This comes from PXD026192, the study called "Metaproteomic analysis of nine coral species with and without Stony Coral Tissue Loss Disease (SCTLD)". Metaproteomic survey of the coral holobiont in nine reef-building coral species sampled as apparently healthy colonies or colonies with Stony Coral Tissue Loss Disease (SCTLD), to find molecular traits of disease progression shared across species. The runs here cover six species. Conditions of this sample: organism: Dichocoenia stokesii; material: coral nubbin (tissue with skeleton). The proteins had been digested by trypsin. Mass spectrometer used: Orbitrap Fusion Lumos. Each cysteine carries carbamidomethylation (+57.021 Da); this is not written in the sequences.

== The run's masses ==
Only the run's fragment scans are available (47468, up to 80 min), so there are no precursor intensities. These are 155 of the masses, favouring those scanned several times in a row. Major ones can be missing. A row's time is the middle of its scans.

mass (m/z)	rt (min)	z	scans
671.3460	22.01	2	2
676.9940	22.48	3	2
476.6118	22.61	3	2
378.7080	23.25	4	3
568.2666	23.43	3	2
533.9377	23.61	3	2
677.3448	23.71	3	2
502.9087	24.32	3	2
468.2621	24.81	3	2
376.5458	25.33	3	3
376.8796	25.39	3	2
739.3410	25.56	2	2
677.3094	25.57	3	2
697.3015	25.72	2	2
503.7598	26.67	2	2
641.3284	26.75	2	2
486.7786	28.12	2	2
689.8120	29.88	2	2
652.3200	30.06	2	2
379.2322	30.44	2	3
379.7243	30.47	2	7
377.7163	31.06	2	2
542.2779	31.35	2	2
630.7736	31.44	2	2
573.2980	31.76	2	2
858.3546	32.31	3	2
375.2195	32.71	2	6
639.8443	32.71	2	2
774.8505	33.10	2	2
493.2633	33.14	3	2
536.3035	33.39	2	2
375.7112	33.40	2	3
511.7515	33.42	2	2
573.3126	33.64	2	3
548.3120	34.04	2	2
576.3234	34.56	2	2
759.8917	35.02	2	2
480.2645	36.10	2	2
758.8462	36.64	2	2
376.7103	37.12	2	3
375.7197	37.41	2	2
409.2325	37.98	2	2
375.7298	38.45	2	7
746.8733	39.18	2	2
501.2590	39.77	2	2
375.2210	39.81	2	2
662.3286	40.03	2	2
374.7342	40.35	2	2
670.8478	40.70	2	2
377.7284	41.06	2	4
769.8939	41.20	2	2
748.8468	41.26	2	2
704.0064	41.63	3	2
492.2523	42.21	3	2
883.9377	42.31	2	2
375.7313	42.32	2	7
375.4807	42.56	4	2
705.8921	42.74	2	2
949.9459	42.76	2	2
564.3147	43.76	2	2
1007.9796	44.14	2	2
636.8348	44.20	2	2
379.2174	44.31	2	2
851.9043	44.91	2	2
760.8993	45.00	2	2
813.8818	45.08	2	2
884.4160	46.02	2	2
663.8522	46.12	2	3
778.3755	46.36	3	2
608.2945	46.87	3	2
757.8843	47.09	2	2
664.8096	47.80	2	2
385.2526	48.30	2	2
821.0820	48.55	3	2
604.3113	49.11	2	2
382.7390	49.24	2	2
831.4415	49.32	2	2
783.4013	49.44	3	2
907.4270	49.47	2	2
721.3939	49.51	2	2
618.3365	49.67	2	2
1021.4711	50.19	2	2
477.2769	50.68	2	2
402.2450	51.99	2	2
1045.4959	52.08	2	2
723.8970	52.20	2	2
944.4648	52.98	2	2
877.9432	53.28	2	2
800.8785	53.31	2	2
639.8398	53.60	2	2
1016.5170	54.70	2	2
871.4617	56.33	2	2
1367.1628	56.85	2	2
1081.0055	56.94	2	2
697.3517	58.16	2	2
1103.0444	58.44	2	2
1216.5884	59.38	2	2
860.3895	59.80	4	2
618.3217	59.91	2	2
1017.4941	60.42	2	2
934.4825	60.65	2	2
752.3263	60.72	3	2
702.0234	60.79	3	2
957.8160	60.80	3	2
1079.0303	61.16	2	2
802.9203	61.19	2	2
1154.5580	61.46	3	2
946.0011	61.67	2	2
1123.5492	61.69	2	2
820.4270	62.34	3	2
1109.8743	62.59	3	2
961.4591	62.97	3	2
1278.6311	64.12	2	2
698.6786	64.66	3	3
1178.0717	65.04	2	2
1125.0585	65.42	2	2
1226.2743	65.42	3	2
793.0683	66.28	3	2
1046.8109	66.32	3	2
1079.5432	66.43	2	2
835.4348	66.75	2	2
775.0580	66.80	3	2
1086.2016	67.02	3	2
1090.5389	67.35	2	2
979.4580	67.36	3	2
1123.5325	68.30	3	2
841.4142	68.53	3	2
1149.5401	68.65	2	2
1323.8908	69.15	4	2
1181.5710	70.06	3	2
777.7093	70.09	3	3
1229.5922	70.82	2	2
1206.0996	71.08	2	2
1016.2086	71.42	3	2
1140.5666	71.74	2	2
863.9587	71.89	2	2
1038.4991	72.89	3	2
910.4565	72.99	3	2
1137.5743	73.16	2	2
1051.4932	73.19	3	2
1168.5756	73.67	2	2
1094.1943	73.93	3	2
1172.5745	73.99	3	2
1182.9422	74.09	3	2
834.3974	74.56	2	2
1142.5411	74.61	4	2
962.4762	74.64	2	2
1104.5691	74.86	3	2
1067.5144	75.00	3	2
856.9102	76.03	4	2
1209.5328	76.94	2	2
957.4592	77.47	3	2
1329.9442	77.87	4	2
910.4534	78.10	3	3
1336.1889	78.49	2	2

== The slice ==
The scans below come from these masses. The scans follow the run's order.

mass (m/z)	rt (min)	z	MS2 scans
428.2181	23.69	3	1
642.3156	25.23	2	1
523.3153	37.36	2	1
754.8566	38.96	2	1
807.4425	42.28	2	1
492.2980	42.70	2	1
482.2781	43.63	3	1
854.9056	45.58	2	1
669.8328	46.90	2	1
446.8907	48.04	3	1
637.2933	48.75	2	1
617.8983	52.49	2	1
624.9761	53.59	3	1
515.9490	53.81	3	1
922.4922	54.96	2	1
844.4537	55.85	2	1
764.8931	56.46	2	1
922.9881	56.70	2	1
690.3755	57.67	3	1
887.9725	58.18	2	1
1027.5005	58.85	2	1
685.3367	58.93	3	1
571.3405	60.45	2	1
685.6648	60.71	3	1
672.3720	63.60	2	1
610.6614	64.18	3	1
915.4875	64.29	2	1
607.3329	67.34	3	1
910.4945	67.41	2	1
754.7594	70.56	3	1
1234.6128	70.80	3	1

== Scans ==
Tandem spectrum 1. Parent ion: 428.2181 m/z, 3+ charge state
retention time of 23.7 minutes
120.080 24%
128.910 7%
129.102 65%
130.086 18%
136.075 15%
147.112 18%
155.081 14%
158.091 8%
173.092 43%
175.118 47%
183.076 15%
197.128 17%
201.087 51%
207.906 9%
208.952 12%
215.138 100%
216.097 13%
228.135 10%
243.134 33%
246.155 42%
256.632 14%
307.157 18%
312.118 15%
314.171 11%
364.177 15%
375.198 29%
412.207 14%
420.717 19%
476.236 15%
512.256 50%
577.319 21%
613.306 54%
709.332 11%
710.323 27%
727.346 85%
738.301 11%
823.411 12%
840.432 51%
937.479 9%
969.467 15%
Peak annotations:
175.118 → y1+ +R
246.155 → y2+ +A
375.198 → y3+ +E
512.256 → y4+ +H
256.632 → y4++
613.306 → y5+ +T
307.157 → y5++
727.346 → y6+ +N
364.177 → y6++
840.432 → y7+ +L
420.717 → y7++
969.467 → y8+ +E
243.134 → b2+ +LE
314.171 → b3+ +A
158.091 → y1-NH3+
709.332 → y6-H2O+
710.323 → y6-NH3+
823.411 → y7-NH3+
412.207 → y7-NH3++
476.236 → y8-H2O++
215.138 → a2+
173.092 → internal EA-CO
183.076 → internal EA-H2O
201.087 → internal EA
216.097 → internal NT
228.135 → internal LN
Matches:
* LEAELNTHEAR: 99%

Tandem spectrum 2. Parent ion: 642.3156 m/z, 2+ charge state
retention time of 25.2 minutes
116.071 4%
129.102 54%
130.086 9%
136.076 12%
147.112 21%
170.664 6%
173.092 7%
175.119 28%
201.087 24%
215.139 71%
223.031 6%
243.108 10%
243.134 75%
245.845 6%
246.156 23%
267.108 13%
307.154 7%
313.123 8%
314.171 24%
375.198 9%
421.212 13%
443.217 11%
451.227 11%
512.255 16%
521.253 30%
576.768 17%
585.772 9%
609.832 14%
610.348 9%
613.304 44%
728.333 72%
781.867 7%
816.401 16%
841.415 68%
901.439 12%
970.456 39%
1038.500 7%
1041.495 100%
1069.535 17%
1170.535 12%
Against scan 1, this peptide measures about 0.98 Da heavier. The peaks in common include scan 1's b2+, b3+, y1+, y2+, y3+, y4+, y5+ and y5++. Shifted by that mass, divided by the ion's charge: scan 1's y6+ to 728.333, y7+ to 841.415, y7++ to 421.212, y8+ to 970.456.
Peak annotations:
175.119 → y1+ +R
246.156 → y2+ +A
375.198 → y3+ +E
512.255 → y4+ +H
613.304 → y5+ +T
307.154 → y5++
728.333 → y6+ +N(deam)
841.415 → y7+ +L
421.212 → y7++
970.456 → y8+ +E
1041.495 → y9+ +A
521.253 → y9++
1170.535 → y10+ +E
585.772 → y10++
243.134 → b2+ +LE
314.171 → b3+ +A
443.217 → b4+ +E
576.768 → y10-H2O++
215.139 → a2+
173.092 → internal EA-CO
201.087 → internal EA
267.108 → internal HE
Matches:
* LEAELN(deam)THEAR: 99%

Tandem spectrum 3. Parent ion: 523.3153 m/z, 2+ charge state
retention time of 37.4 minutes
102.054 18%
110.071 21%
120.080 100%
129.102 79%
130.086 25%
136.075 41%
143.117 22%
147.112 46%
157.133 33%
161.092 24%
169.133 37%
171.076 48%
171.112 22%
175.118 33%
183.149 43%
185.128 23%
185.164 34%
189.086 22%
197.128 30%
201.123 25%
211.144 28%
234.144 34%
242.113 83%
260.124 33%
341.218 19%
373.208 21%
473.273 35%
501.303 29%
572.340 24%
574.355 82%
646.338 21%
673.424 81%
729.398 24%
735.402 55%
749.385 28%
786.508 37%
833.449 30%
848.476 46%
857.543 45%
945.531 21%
Peak annotations:
147.112 → y1+ +K
234.144 → y2+ +S
574.355 → y6+
673.424 → y7+ +V
786.508 → y8+ +L
857.543 → y9+ +A
189.086 → b2+ +ST
260.124 → b3+ +A
373.208 → b4+ +L
129.102 → y1-H2O+
130.086 → y1-NH3+
171.076 → b2-H2O+
242.113 → b3-H2O+
161.092 → a2+
341.218 → internal ALVG
Matches:
* STALVGLAVSK: 99%

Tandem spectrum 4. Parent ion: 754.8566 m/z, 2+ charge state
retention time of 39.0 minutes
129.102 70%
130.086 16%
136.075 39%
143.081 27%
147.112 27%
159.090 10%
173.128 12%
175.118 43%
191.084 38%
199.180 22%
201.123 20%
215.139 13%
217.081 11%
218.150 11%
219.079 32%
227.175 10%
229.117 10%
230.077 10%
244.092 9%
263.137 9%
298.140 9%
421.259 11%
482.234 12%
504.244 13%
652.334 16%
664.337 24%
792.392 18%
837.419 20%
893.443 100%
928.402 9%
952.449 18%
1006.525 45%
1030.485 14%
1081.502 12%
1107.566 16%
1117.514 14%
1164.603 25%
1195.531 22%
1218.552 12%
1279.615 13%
Peak annotations:
175.118 → y1+ +R
421.259 → y3+ +FV
664.337 → y5+ +NE
792.392 → y6+ +Q
893.443 → y7+ +T
1006.525 → y8+ +I
1107.566 → y9+ +T
1164.603 → y10+ +G
1279.615 → y11+ +D
230.077 → b2+ +DN
Matches:
* DNDGTITQNEFVR: 99%

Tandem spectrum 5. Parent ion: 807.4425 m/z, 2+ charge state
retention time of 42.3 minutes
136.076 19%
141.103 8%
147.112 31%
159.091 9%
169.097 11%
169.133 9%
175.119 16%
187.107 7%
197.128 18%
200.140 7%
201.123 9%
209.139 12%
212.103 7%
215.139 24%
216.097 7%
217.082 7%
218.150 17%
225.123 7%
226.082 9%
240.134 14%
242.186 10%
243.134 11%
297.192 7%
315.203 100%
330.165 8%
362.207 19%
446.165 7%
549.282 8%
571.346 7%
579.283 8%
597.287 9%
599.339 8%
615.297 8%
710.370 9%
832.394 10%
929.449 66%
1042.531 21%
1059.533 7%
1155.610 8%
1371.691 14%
Peak annotations:
175.119 → y1+ +R
549.282 → y4+ +WTS
832.394 → y7+ +PGE
929.449 → y8+ +P
1042.531 → y9+ +L
1155.610 → y10+ +I
1371.691 → y12+ +TD
242.186 → b2+ +LK
571.346 → b5+ +TDI
330.165 → internal TDI
159.091 → Imm-W
Matches:
* LKTDILPPGEWTSR picked at isotope +1: 99%

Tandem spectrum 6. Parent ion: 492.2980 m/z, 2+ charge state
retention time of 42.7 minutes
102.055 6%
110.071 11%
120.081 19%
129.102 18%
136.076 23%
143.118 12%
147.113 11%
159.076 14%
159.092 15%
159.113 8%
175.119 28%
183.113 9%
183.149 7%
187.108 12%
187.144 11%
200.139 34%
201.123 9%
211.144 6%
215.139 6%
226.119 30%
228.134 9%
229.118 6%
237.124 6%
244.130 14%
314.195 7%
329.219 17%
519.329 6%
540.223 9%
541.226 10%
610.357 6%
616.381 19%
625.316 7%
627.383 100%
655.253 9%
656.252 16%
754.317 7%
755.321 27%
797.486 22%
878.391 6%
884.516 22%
Peak annotations:
175.119 → y1+ +R
627.383 → y5+
314.195 → y5++
797.486 → y7+ +GI
884.516 → y8+ +S
187.108 → b2+ +VS
244.130 → b3+ +G
610.357 → y5-NH3+
226.119 → b3-H2O+
159.113 → a2+
183.149 → internal IP-CO
211.144 → internal IP
102.055 → Imm-E
Matches:
* VSGIPLLER: 99%

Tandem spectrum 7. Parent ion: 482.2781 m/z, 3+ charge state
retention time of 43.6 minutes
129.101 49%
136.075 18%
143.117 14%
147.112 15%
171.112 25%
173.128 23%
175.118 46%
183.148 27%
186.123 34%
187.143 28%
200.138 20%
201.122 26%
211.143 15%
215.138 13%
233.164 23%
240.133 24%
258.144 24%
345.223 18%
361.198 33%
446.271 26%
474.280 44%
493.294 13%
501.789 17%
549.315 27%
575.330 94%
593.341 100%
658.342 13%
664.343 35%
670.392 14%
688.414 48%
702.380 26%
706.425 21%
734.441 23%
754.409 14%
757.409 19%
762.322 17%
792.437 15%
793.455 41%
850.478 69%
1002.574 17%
Peak annotations:
175.118 → y1+ +R
361.198 → y2+ +W
474.280 → y3+ +L
575.330 → y4+ +T
688.414 → y5+ +L
215.138 → b2+ +IT
658.342 → b6+
757.409 → b7+ +V
670.392 → y5-H2O+
187.143 → a2+
Matches:
* ITKEEGVLTLWR: 99%

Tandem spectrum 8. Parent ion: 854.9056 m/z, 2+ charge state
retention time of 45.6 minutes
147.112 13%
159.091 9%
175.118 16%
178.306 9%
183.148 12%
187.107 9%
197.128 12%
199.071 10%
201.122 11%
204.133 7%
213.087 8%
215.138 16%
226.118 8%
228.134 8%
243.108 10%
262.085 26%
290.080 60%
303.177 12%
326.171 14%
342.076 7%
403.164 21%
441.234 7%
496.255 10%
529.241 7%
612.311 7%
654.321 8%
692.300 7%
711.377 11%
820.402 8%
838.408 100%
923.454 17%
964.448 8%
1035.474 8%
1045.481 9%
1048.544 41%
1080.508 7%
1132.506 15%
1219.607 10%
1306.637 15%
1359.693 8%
Peak annotations:
147.112 → y1+ +K
496.255 → y3+ +WY
654.321 → y5+ +GT
1048.544 → y9+
1219.607 → y11+ +GN
1306.637 → y12+ +S
290.080 → b2+ +CE
403.164 → b3+ +I
262.085 → a2+
159.091 → Imm-W
Matches:
* CEISGNPVPTGTWYK: 99%

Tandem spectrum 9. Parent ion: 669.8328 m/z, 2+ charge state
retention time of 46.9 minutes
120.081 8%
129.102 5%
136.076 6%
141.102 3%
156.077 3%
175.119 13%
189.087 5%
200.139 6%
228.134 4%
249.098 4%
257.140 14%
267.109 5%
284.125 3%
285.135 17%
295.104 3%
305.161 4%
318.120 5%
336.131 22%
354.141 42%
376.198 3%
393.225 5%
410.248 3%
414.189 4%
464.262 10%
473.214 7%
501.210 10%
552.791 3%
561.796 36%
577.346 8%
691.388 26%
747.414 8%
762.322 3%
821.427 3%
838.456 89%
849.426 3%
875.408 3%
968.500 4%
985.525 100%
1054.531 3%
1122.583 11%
Peak annotations:
175.119 → y1+ +R
393.225 → y3+ +AF
464.262 → y4+ +A
577.346 → y5+ +L
691.388 → y6+ +N
838.456 → y7+ +F
985.525 → y8+ +F
1122.583 → y9+ +H
561.796 → y9++
354.141 → b3+ +SEH
501.210 → b4+ +F
762.322 → b6+ +FN
875.408 → b7+ +L
305.161 → y2-NH3+
376.198 → y3-NH3+
821.427 → y7-NH3+
968.500 → y8-NH3+
336.131 → b3-H2O+
189.087 → a2+
473.214 → a4+
200.139 → internal NL-CO
228.134 → internal NL
249.098 → internal EH-H2O
257.140 → internal HF-CO
267.109 → internal EH
285.135 → internal HF
120.081 → Imm-F
Matches:
* SEHFFNLAAFR: 99%

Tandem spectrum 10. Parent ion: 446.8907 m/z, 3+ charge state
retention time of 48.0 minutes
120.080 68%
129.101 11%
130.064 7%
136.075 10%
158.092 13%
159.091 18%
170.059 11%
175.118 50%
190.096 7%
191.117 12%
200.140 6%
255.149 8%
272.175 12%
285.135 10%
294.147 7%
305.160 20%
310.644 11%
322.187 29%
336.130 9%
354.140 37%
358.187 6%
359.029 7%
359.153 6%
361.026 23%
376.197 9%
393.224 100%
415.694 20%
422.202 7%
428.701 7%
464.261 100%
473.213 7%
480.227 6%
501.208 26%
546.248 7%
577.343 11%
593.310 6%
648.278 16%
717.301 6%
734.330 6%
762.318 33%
Same neutral mass as scan 9, in a different charge state. Recurring here: scan 9's b3+, b4+, b6+, y1+, y3+, y4+ and y5+.
Peak annotations:
175.118 → y1+ +R
322.187 → y2+ +F
393.224 → y3+ +A
464.261 → y4+ +A
577.343 → y5+ +L
354.140 → b3+ +SEH
501.208 → b4+ +F
648.278 → b5+ +F
762.318 → b6+ +N
158.092 → y1-NH3+
305.160 → y2-NH3+
376.197 → y3-NH3+
336.130 → b3-H2O+
473.213 → a4+
285.135 → internal HF
546.248 → internal HFFN
120.080 → Imm-F
Matches:
* SEHFFNLAAFR: 99%

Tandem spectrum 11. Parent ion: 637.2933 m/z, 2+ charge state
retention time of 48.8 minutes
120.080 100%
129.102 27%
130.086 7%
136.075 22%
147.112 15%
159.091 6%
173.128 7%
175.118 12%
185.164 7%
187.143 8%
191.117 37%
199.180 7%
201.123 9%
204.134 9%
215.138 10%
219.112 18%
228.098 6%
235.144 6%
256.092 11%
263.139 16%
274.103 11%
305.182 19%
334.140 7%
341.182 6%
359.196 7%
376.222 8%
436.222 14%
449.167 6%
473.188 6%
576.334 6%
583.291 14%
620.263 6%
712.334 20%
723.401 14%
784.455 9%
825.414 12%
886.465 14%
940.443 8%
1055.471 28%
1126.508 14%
Peak annotations:
147.112 → y1+ +K
204.134 → y2+ +G
305.182 → y3+ +T
436.222 → y4+ +M
583.291 → y5+ +F
712.334 → y6+ +E
825.414 → y7+ +I
940.443 → y8+ +D
1055.471 → y9+ +D
1126.508 → y10+ +A
219.112 → b2+ +FA
334.140 → b3+ +D
449.167 → b4+ +D
129.102 → y1-H2O+
130.086 → y1-NH3+
191.117 → a2+
473.188 → internal DDIE
120.080 → Imm-F
Matches:
* FADDIEFMTGK: 99%

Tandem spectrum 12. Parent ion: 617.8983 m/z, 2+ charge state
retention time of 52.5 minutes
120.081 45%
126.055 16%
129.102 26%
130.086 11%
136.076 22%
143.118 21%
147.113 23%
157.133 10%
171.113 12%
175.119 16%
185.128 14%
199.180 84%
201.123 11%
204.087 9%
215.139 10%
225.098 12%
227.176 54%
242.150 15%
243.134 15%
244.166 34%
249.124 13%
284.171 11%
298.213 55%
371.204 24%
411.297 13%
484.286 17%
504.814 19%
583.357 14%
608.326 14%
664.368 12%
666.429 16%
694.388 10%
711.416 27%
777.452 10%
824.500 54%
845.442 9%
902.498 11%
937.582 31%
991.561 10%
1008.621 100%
Peak annotations:
147.113 → y1+ +K
284.171 → y2+ +H
371.204 → y3+ +S
484.286 → y4+ +L
583.357 → y5+ +V
711.416 → y6+ +Q
824.500 → y7+ +L
937.582 → y8+ +L
1008.621 → y9+ +A
504.814 → y9++
227.176 → b2+ +LI
298.213 → b3+ +A
411.297 → b4+ +L
129.102 → y1-H2O+
130.086 → y1-NH3+
694.388 → y6-NH3+
199.180 → a2+
157.133 → internal IA-CO
185.128 → internal IA
201.123 → internal LS
225.098 → internal SH
242.150 → internal LQ
Matches:
* LIALLQVLSHK: 99%

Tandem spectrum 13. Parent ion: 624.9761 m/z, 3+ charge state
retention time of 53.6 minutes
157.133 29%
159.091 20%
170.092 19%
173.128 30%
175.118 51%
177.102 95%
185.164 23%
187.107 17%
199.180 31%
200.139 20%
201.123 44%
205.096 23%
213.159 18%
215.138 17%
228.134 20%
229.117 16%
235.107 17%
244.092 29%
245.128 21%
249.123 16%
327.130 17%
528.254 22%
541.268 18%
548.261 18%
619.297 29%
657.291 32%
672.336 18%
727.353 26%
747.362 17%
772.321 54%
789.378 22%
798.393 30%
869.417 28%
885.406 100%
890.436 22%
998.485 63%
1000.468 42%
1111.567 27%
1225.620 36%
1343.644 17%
Peak annotations:
175.118 → y1+ +R
528.254 → y4+ +SHE
657.291 → y5+ +E
772.321 → y6+ +D
885.406 → y7+ +L
998.485 → y8+ +I
1111.567 → y9+ +L
1225.620 → y10+ +N
205.096 → b2+ +GF
177.102 → a2+
619.297 → parent-NH3+++
173.128 → internal TV-CO
200.139 → internal NL-CO
201.123 → internal TV
228.134 → internal NL
229.117 → internal LD
244.092 → internal DQ
Matches:
* GFDQTVNLILDESHER: 99%

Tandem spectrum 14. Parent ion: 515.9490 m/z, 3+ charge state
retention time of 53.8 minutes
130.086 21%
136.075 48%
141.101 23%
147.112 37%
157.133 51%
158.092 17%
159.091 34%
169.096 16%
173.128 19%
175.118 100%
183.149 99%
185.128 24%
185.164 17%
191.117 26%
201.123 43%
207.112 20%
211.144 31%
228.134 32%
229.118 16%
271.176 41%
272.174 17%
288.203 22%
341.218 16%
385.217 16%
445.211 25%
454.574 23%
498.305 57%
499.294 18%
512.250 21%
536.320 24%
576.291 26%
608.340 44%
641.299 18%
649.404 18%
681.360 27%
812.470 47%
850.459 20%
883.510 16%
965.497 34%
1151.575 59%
Peak annotations:
147.112 → y1+ +K
608.340 → y5+
850.459 → y7+ +EL
965.497 → y8+ +D
1151.575 → y9+ +W
576.291 → y9++
681.360 → y11++ +PI
454.574 → y11+++
185.128 → b2+ +LA
130.086 → y1-NH3+
157.133 → a2+
512.250 → internal PIWD
159.091 → Imm-W
Matches:
* LAPIWDELGEKFK: 99%

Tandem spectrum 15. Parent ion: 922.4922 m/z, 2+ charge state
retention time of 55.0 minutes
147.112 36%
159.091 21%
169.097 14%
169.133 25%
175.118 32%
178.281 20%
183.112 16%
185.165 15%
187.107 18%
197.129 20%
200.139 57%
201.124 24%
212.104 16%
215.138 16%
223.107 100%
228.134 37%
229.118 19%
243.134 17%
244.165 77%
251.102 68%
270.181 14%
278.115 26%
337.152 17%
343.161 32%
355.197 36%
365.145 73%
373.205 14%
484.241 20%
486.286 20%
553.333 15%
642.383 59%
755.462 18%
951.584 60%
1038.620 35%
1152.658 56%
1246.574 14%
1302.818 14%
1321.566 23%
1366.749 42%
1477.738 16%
Peak annotations:
147.112 → y1+ +K
244.165 → y2+ +P
373.205 → y3+ +E
486.286 → y4+ +I
642.383 → y6+ +GV
755.462 → y7+ +I
951.584 → y9+ +PV
1038.620 → y10+ +S
1152.658 → y11+ +N
1366.749 → y13+ +DV
251.102 → b2+ +SY
365.145 → b3+ +N
355.197 → y3-H2O+
223.107 → a2+
337.152 → a3+
169.133 → internal PV-CO
197.129 → internal PV
200.139 → internal NI-CO
201.124 → internal ID-CO
215.138 → internal IE-CO
228.134 → internal NI
229.118 → internal ID
243.134 → internal IE
270.181 → internal VIG
278.115 → internal YN
343.161 → internal NID
Matches:
* SYNIDVNSPVIGVIEPK: 99%

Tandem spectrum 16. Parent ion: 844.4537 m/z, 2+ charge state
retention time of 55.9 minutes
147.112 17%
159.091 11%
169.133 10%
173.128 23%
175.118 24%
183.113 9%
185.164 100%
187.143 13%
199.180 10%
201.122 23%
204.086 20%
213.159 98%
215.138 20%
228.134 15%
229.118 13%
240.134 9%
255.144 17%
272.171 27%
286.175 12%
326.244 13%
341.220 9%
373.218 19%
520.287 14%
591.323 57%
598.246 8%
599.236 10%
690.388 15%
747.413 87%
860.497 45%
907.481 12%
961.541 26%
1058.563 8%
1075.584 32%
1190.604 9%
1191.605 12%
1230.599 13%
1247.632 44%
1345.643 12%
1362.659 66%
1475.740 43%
Peak annotations:
175.118 → y1+ +R
272.171 → y2+ +P
373.218 → y3+ +T
520.287 → y4+ +F
591.323 → y5+ +A
690.388 → y6+ +V
747.413 → y7+ +G
860.497 → y8+ +L
961.541 → y9+ +T
1075.584 → y10+ +N
1190.604 → y11+ +D
1247.632 → y12+ +G
1362.659 → y13+ +N(deam)
1475.740 → y14+ +L
213.159 → b2+ +LV
326.244 → b3+ +L
255.144 → y2-NH3+
1058.563 → y10-NH3+
1230.599 → y12-NH3+
1345.643 → y13-NH3+
185.164 → a2+
187.143 → internal TL-CO
201.122 → internal LN(deam)-CO
215.138 → internal TL
228.134 → internal GVA
229.118 → internal LN(deam)
1191.605 → y11+ 13C
Matches:
* LVLN(deam)GDNTLGVAFTPR: 99%

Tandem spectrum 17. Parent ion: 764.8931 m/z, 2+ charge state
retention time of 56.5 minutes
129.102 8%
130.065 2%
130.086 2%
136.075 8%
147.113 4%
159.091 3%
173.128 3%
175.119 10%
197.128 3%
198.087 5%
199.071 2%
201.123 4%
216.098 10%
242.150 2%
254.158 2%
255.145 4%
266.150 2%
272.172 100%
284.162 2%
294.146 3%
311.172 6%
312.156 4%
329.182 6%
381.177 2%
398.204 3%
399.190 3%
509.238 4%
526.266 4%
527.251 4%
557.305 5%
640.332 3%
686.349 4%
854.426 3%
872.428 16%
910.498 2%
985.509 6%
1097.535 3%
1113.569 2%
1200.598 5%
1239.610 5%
Peak annotations:
175.119 → y1+ +R
272.172 → y2+ +P
557.305 → y5+ +AVD
686.349 → y6+ +E
872.428 → y7+ +W
985.509 → y8+ +I
1113.569 → y9+ +Q
1200.598 → y10+ +S
216.098 → b2+ +QS
329.182 → b3+ +L
255.145 → y2-NH3+
198.087 → b2-H2O+
199.071 → b2-NH3+
311.172 → b3-H2O+
312.156 → b3-NH3+
398.204 → b4-H2O+
399.190 → b4-NH3+
526.266 → b5-H2O+
527.251 → b5-NH3+
640.332 → b6-NH3+
1239.610 → b11-H2O+
173.128 → internal SL-CO
201.123 → internal SL
242.150 → internal QI
159.091 → Imm-W
Matches:
* QSLSQIWEAVDPR: 99%

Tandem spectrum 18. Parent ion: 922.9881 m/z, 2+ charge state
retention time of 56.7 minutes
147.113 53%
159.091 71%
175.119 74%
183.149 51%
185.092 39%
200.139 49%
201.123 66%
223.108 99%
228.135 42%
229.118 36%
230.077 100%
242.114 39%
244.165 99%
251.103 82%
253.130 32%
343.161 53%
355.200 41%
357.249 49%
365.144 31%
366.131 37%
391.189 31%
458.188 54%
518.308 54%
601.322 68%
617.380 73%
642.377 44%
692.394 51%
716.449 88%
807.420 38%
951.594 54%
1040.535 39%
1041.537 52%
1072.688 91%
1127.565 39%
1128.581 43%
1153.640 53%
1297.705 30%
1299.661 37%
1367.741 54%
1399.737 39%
Against scan 15, this peptide measures about 0.99 Da heavier. Shared peaks include that scan's b2+, b3+, y1+, y2+, y6+ and y9+. Shifted by that mass: scan 15's y11+ to 1153.640, y13+ to 1367.741.
Peak annotations:
147.113 → y1+ +K
244.165 → y2+ +P
642.377 → y6+
951.594 → y9+ +PVI
1153.640 → y11+ +N(deam)S
1367.741 → y13+ +DV
251.103 → b2+ +SY
365.144 → b3+ +N
355.200 → y3-H2O+
223.108 → a2+
343.161 → internal NID
Matches:
* SYNIDVN(deam)SPVIGVIEPK: 95%

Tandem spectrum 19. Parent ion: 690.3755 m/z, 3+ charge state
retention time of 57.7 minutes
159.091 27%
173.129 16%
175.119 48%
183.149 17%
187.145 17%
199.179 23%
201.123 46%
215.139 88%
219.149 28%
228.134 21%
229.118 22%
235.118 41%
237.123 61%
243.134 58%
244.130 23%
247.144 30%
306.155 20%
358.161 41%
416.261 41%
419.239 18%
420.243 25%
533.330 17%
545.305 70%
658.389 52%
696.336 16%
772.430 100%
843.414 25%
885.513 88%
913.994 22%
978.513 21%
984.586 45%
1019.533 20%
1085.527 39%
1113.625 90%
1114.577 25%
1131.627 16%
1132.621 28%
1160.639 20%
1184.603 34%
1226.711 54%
Peak annotations:
175.119 → y1+ +R
416.261 → y3+ +LQ
545.305 → y4+ +E
658.389 → y5+ +L
772.430 → y6+ +N
885.513 → y7+ +L
984.586 → y8+ +V
1113.625 → y9+ +E
1226.711 → y10+ +I
913.994 → y15++
978.513 → y16++ +E
243.134 → b2+ +IE
358.161 → b3+ +D
843.414 → b7+
1085.527 → b9+ +IE
1184.603 → b10+ +V
215.139 → a2+
201.123 → internal DL-CO
228.134 → internal LN
229.118 → internal DL
244.130 → internal DK
Matches:
* IEDLEDKIEVLNLELQR: 99%

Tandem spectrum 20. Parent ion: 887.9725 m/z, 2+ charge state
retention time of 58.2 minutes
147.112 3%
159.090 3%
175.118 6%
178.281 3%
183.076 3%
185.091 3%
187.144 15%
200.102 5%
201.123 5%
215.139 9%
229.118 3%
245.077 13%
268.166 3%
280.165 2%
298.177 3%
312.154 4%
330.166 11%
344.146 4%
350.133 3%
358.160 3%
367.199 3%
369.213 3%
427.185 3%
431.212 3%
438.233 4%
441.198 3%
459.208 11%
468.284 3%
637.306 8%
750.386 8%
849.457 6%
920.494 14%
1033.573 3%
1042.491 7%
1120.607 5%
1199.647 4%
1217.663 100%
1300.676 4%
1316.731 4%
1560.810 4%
Peak annotations:
175.118 → y1+ +R
637.306 → y7+
750.386 → y8+ +L
849.457 → y9+ +V
920.494 → y10+ +A
1120.607 → y12+ +TV
1217.663 → y13+ +P
1316.731 → y14+ +V
1560.810 → y16+ +DE
215.139 → b2+ +TI
330.166 → b3+ +D
459.208 → b4+ +E
1199.647 → y13-H2O+
312.154 → b3-H2O+
441.198 → b4-H2O+
187.144 → a2+
431.212 → a4+
201.123 → internal TV
229.118 → internal ID
245.077 → internal DE
280.165 → internal VPT-H2O
298.177 → internal VPT
344.146 → internal DEV
358.160 → internal IDE
369.213 → internal PTVA
468.284 → internal PTVAV
Matches:
* TIDEVPTVAVLGSGGGFR: 99%

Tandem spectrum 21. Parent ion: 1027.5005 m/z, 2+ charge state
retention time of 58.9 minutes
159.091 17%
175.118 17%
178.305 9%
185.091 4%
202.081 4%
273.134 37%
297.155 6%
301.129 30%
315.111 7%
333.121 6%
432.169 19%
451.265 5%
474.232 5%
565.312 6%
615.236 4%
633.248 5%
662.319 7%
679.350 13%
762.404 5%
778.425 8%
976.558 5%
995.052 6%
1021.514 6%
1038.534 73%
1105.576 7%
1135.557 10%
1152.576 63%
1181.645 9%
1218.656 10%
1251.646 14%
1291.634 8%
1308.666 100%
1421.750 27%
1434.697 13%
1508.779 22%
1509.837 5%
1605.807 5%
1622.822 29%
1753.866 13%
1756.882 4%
Peak annotations:
175.118 → y1+ +R
451.265 → y3+ +LY
565.312 → y4+ +N
679.350 → y5+ +N
778.425 → y6+ +V
1038.534 → y8+ +PY
1152.576 → y9+ +N
1251.646 → y10+ +V
1308.666 → y11+ +G
1421.750 → y12+ +I
1508.779 → y13+ +S
1622.822 → y14+ +N
1753.866 → y15+ +M
301.129 → b2+ +NW
432.169 → b3+ +M
633.248 → b5+ +NS
662.319 → y5-NH3+
1021.514 → y8-NH3+
1135.557 → y9-NH3+
1291.634 → y11-NH3+
1605.807 → y14-NH3+
615.236 → b5-H2O+
273.134 → a2+
202.081 → internal NS
315.111 → internal MNS-H2O
333.121 → internal MNS
474.232 → internal VNPY
159.091 → Imm-W
Matches:
* NWMNSIGVNPYVNNLYR: 99%

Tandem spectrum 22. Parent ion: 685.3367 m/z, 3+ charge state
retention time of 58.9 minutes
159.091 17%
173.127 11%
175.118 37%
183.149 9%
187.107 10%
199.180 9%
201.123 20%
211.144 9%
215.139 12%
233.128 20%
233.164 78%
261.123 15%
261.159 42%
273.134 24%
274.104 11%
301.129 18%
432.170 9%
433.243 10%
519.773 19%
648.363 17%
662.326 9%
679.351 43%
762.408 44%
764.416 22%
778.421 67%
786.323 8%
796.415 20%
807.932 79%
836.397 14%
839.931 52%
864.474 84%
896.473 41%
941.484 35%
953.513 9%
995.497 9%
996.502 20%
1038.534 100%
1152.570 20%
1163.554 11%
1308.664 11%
The same neutral mass as scan 21, at another charge and at about the same time. The peaks in common include scan 21's b2+, b3+, y1+, y5+, y6+, y8+, y9+ and y11+.
Peak annotations:
175.118 → y1+ +R
679.351 → y5+
778.421 → y6+ +V
941.484 → y7+ +Y
1038.534 → y8+ +P
519.773 → y8++
1152.570 → y9+ +N
1308.664 → y11+ +GV
301.129 → b2+ +NW
432.170 → b3+ +M
662.326 → y5-NH3+
786.323 → b7-NH3+
273.134 → a2+
159.091 → Imm-W
Matches:
* NWMNSIGVNPYVNNLYR: 99%

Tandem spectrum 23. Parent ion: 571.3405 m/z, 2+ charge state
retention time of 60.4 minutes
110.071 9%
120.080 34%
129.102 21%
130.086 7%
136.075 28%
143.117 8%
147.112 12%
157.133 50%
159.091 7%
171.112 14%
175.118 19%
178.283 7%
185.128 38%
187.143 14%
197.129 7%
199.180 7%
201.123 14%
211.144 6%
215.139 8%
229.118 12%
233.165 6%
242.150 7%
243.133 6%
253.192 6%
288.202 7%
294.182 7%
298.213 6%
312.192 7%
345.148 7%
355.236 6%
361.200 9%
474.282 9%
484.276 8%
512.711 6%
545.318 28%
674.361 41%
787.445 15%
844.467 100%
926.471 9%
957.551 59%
Peak annotations:
175.118 → y1+ +R
361.200 → y2+ +W
474.282 → y3+ +I
545.318 → y4+ +A
674.361 → y5+ +E
787.445 → y6+ +L
844.467 → y7+ +G
957.551 → y8+ +L
185.128 → b2+ +AL
298.213 → b3+ +L
355.236 → b4+ +G
157.133 → a2+
143.117 → internal LG-CO
171.112 → internal LG
215.139 → internal LE-CO
243.133 → internal LE
159.091 → Imm-W
Matches:
* ALLGLEAIWR: 99%

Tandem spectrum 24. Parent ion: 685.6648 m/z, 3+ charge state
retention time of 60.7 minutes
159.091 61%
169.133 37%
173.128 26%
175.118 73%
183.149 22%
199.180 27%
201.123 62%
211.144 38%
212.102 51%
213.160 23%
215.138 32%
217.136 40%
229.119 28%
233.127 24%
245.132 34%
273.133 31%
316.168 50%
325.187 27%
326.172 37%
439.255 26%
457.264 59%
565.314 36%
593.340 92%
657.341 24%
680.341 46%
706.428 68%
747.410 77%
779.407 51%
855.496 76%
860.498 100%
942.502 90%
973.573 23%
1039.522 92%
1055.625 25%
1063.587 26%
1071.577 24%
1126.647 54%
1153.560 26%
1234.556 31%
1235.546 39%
Compared with scan 22, this peptide measures about 0.98 Da heavier. Shared peaks include that scan's y1+. Moved by the same mass: that scan's y5+ to 680.341, y6+ to 779.407, y8+ to 1039.522, y9+ to 1153.560.
Peak annotations:
175.118 → y1+ +R
565.314 → y4+ +NLY
680.341 → y5+ +N(deam)
779.407 → y6+ +V
1039.522 → y8+ +PY
1153.560 → y9+ +N
273.133 → a2+
159.091 → Imm-W
Matches:
* NWMNSIGVNPYVN(deam)NLYR: 85%

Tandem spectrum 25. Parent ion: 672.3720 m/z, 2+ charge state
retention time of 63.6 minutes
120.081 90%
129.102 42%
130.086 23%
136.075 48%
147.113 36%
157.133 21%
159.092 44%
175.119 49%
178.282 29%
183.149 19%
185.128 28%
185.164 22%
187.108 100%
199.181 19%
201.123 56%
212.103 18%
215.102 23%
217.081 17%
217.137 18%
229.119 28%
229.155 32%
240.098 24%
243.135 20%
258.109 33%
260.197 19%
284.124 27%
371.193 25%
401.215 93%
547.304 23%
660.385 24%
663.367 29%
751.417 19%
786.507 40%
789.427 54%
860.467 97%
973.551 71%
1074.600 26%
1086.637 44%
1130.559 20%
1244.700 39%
Peak annotations:
175.119 → y1+ +R
547.304 → y5+
660.385 → y6+ +L
789.427 → y7+ +E
860.467 → y8+ +A
973.551 → y9+ +I
1086.637 → y10+ +I
258.109 → b2+ +QE
371.193 → b3+ +I
240.098 → b2-H2O+
663.367 → parent-H2O++
Matches:
* QEIIAELAAMVR: 99%

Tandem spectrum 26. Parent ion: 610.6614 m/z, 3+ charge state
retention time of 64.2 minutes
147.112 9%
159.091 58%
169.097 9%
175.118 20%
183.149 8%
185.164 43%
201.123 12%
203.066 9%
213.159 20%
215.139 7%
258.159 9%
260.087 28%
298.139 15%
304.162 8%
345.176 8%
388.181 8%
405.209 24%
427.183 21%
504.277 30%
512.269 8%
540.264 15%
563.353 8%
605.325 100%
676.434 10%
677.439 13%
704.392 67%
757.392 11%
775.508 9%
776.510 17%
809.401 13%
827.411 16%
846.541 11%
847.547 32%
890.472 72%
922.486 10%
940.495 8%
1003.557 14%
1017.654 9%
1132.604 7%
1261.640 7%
Peak annotations: none
Matches: not identified

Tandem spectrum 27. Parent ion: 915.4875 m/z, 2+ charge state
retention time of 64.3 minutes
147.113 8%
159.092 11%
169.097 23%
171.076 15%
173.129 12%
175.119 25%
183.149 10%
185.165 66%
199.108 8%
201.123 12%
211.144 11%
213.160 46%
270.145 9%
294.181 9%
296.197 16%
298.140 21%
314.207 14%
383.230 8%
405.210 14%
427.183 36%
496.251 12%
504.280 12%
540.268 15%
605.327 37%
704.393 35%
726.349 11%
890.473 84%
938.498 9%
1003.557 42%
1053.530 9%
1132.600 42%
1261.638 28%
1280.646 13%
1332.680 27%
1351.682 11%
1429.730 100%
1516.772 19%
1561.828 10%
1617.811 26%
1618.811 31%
Peak annotations: none
Matches: unknown

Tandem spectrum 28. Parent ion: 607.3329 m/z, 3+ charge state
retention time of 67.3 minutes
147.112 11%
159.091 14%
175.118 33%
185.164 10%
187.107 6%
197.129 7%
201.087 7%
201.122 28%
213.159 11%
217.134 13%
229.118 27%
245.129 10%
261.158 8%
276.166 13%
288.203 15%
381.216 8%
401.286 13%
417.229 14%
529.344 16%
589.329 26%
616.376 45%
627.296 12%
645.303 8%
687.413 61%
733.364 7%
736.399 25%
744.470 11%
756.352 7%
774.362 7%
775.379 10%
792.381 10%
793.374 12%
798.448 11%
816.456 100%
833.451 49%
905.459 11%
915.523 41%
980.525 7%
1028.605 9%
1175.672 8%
Peak annotations:
175.118 → y1+ +R
288.203 → y2+ +L
401.286 → y3+ +I
529.344 → y4+ +Q
616.376 → y5+ +S
687.413 → y6+ +A
816.456 → y7+ +E
915.523 → y8+ +V
1028.605 → y9+ +L
1175.672 → y10+ +F
229.118 → b2+ +VE
645.303 → b6+
792.381 → b7+ +F
905.459 → b8+ +L
798.448 → y7-H2O+
627.296 → b6-H2O+
774.362 → b7-H2O+
201.122 → a2+
185.164 → internal LV-CO
201.087 → internal EA
213.159 → internal LV
261.158 → internal IF
Matches:
* VEESSIFLVEASQILR: 99%

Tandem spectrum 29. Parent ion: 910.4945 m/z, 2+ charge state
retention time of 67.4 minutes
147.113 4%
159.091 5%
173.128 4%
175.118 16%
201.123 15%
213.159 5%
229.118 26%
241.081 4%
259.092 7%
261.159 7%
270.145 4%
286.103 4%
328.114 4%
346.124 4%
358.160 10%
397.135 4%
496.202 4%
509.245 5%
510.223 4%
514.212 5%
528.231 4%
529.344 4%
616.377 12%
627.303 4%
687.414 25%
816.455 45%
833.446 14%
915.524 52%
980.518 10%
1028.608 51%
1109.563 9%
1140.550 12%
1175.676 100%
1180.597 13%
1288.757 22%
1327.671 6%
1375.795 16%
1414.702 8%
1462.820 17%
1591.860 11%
The same neutral mass as scan 28, at another charge and at about the same time. The peaks in common include that scan's y1+, y4+, y5+, y6+, y7+, y8+, y9+ and y10+.
Peak annotations:
175.118 → y1+ +R
529.344 → y4+ +QIL
616.377 → y5+ +S
687.414 → y6+ +A
816.455 → y7+ +E
915.524 → y8+ +V
1028.608 → y9+ +L
1175.676 → y10+ +F
1288.757 → y11+ +I
1375.795 → y12+ +S
1462.820 → y13+ +S
1591.860 → y14+ +E
229.118 → b2+ +VE
358.160 → b3+ +E
514.212 → b5-H2O+
627.303 → b6-H2O+
201.123 → a2+
213.159 → internal LV
241.081 → internal EE-H2O
259.092 → internal EE
261.159 → internal IF
328.114 → internal EES-H2O
346.124 → internal EES
Matches:
* VEESSIFLVEASQILR: 99%

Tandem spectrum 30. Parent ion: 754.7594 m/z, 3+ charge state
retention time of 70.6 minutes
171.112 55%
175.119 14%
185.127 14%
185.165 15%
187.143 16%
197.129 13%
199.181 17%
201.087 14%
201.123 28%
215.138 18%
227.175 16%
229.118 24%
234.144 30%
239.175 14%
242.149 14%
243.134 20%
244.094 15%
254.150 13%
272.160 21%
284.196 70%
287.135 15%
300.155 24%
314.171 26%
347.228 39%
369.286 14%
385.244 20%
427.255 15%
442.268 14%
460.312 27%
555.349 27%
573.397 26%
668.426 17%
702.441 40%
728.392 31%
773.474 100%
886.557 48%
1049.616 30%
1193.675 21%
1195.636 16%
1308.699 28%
Peak annotations:
234.144 → y2+ +SK
347.228 → y3+ +L
460.312 → y4+ +L
573.397 → y5+ +L
702.441 → y6+ +E
773.474 → y7+ +A
886.557 → y8+ +L
1049.616 → y9+ +Y
1193.675 → y11+ +GS
1308.699 → y12+ +D
171.112 → b2+ +VA
284.196 → b3+ +L
555.349 → b6+ +ITG
668.426 → b7+ +I
1195.636 → b13-H2O+
185.127 → internal AL
187.143 → internal IT-CO
197.129 → internal IT-H2O
199.181 → internal LI-CO
201.087 → internal AE
201.123 → internal LS
215.138 → internal IT
227.175 → internal LI
243.134 → internal EL
244.094 → internal QD
254.150 → internal ITG-H2O
272.160 → internal ITG
287.135 → internal TGQ
314.171 → internal LAE
385.244 → internal LITG
427.255 → internal LAEL
Matches:
* VALITGITGQDGSYLAELLLSK: 99%

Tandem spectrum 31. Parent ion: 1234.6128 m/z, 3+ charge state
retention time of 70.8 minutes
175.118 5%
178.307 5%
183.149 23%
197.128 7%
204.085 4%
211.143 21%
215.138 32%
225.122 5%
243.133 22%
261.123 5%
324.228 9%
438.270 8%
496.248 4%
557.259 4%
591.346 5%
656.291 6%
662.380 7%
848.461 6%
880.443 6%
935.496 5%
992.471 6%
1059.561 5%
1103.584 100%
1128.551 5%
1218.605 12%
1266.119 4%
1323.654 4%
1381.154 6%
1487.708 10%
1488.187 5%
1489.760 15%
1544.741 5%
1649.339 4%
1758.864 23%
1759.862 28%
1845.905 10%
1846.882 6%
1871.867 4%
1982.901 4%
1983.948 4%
Peak annotations: none
Matches: unassigned

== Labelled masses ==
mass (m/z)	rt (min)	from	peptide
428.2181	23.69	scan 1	LEAELNTHEAR
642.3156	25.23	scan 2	LEAELN(deam)THEAR
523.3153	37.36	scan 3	STALVGLAVSK
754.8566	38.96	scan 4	DNDGTITQNEFVR
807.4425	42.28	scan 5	LKTDILPPGEWTSR picked at isotope +1
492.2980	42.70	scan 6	VSGIPLLER
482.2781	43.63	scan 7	ITKEEGVLTLWR
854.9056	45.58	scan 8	CEISGNPVPTGTWYK
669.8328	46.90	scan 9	SEHFFNLAAFR
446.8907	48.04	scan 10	SEHFFNLAAFR
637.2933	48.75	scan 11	FADDIEFMTGK
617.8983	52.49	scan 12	LIALLQVLSHK
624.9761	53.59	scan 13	GFDQTVNLILDESHER
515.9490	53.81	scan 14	LAPIWDELGEKFK
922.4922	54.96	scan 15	SYNIDVNSPVIGVIEPK
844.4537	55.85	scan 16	LVLN(deam)GDNTLGVAFTPR
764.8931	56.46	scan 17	QSLSQIWEAVDPR
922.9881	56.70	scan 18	SYNIDVN(deam)SPVIGVIEPK
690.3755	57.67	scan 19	IEDLEDKIEVLNLELQR
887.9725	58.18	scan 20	TIDEVPTVAVLGSGGGFR
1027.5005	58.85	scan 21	NWMNSIGVNPYVNNLYR
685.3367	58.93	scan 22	NWMNSIGVNPYVNNLYR
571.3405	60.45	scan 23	ALLGLEAIWR
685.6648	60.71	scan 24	NWMNSIGVNPYVN(deam)NLYR
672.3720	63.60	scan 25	QEIIAELAAMVR
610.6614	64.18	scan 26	unknown
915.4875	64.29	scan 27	unknown
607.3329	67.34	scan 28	VEESSIFLVEASQILR
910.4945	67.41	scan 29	VEESSIFLVEASQILR
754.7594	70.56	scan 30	VALITGITGQDGSYLAELLLSK
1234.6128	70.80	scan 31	unknown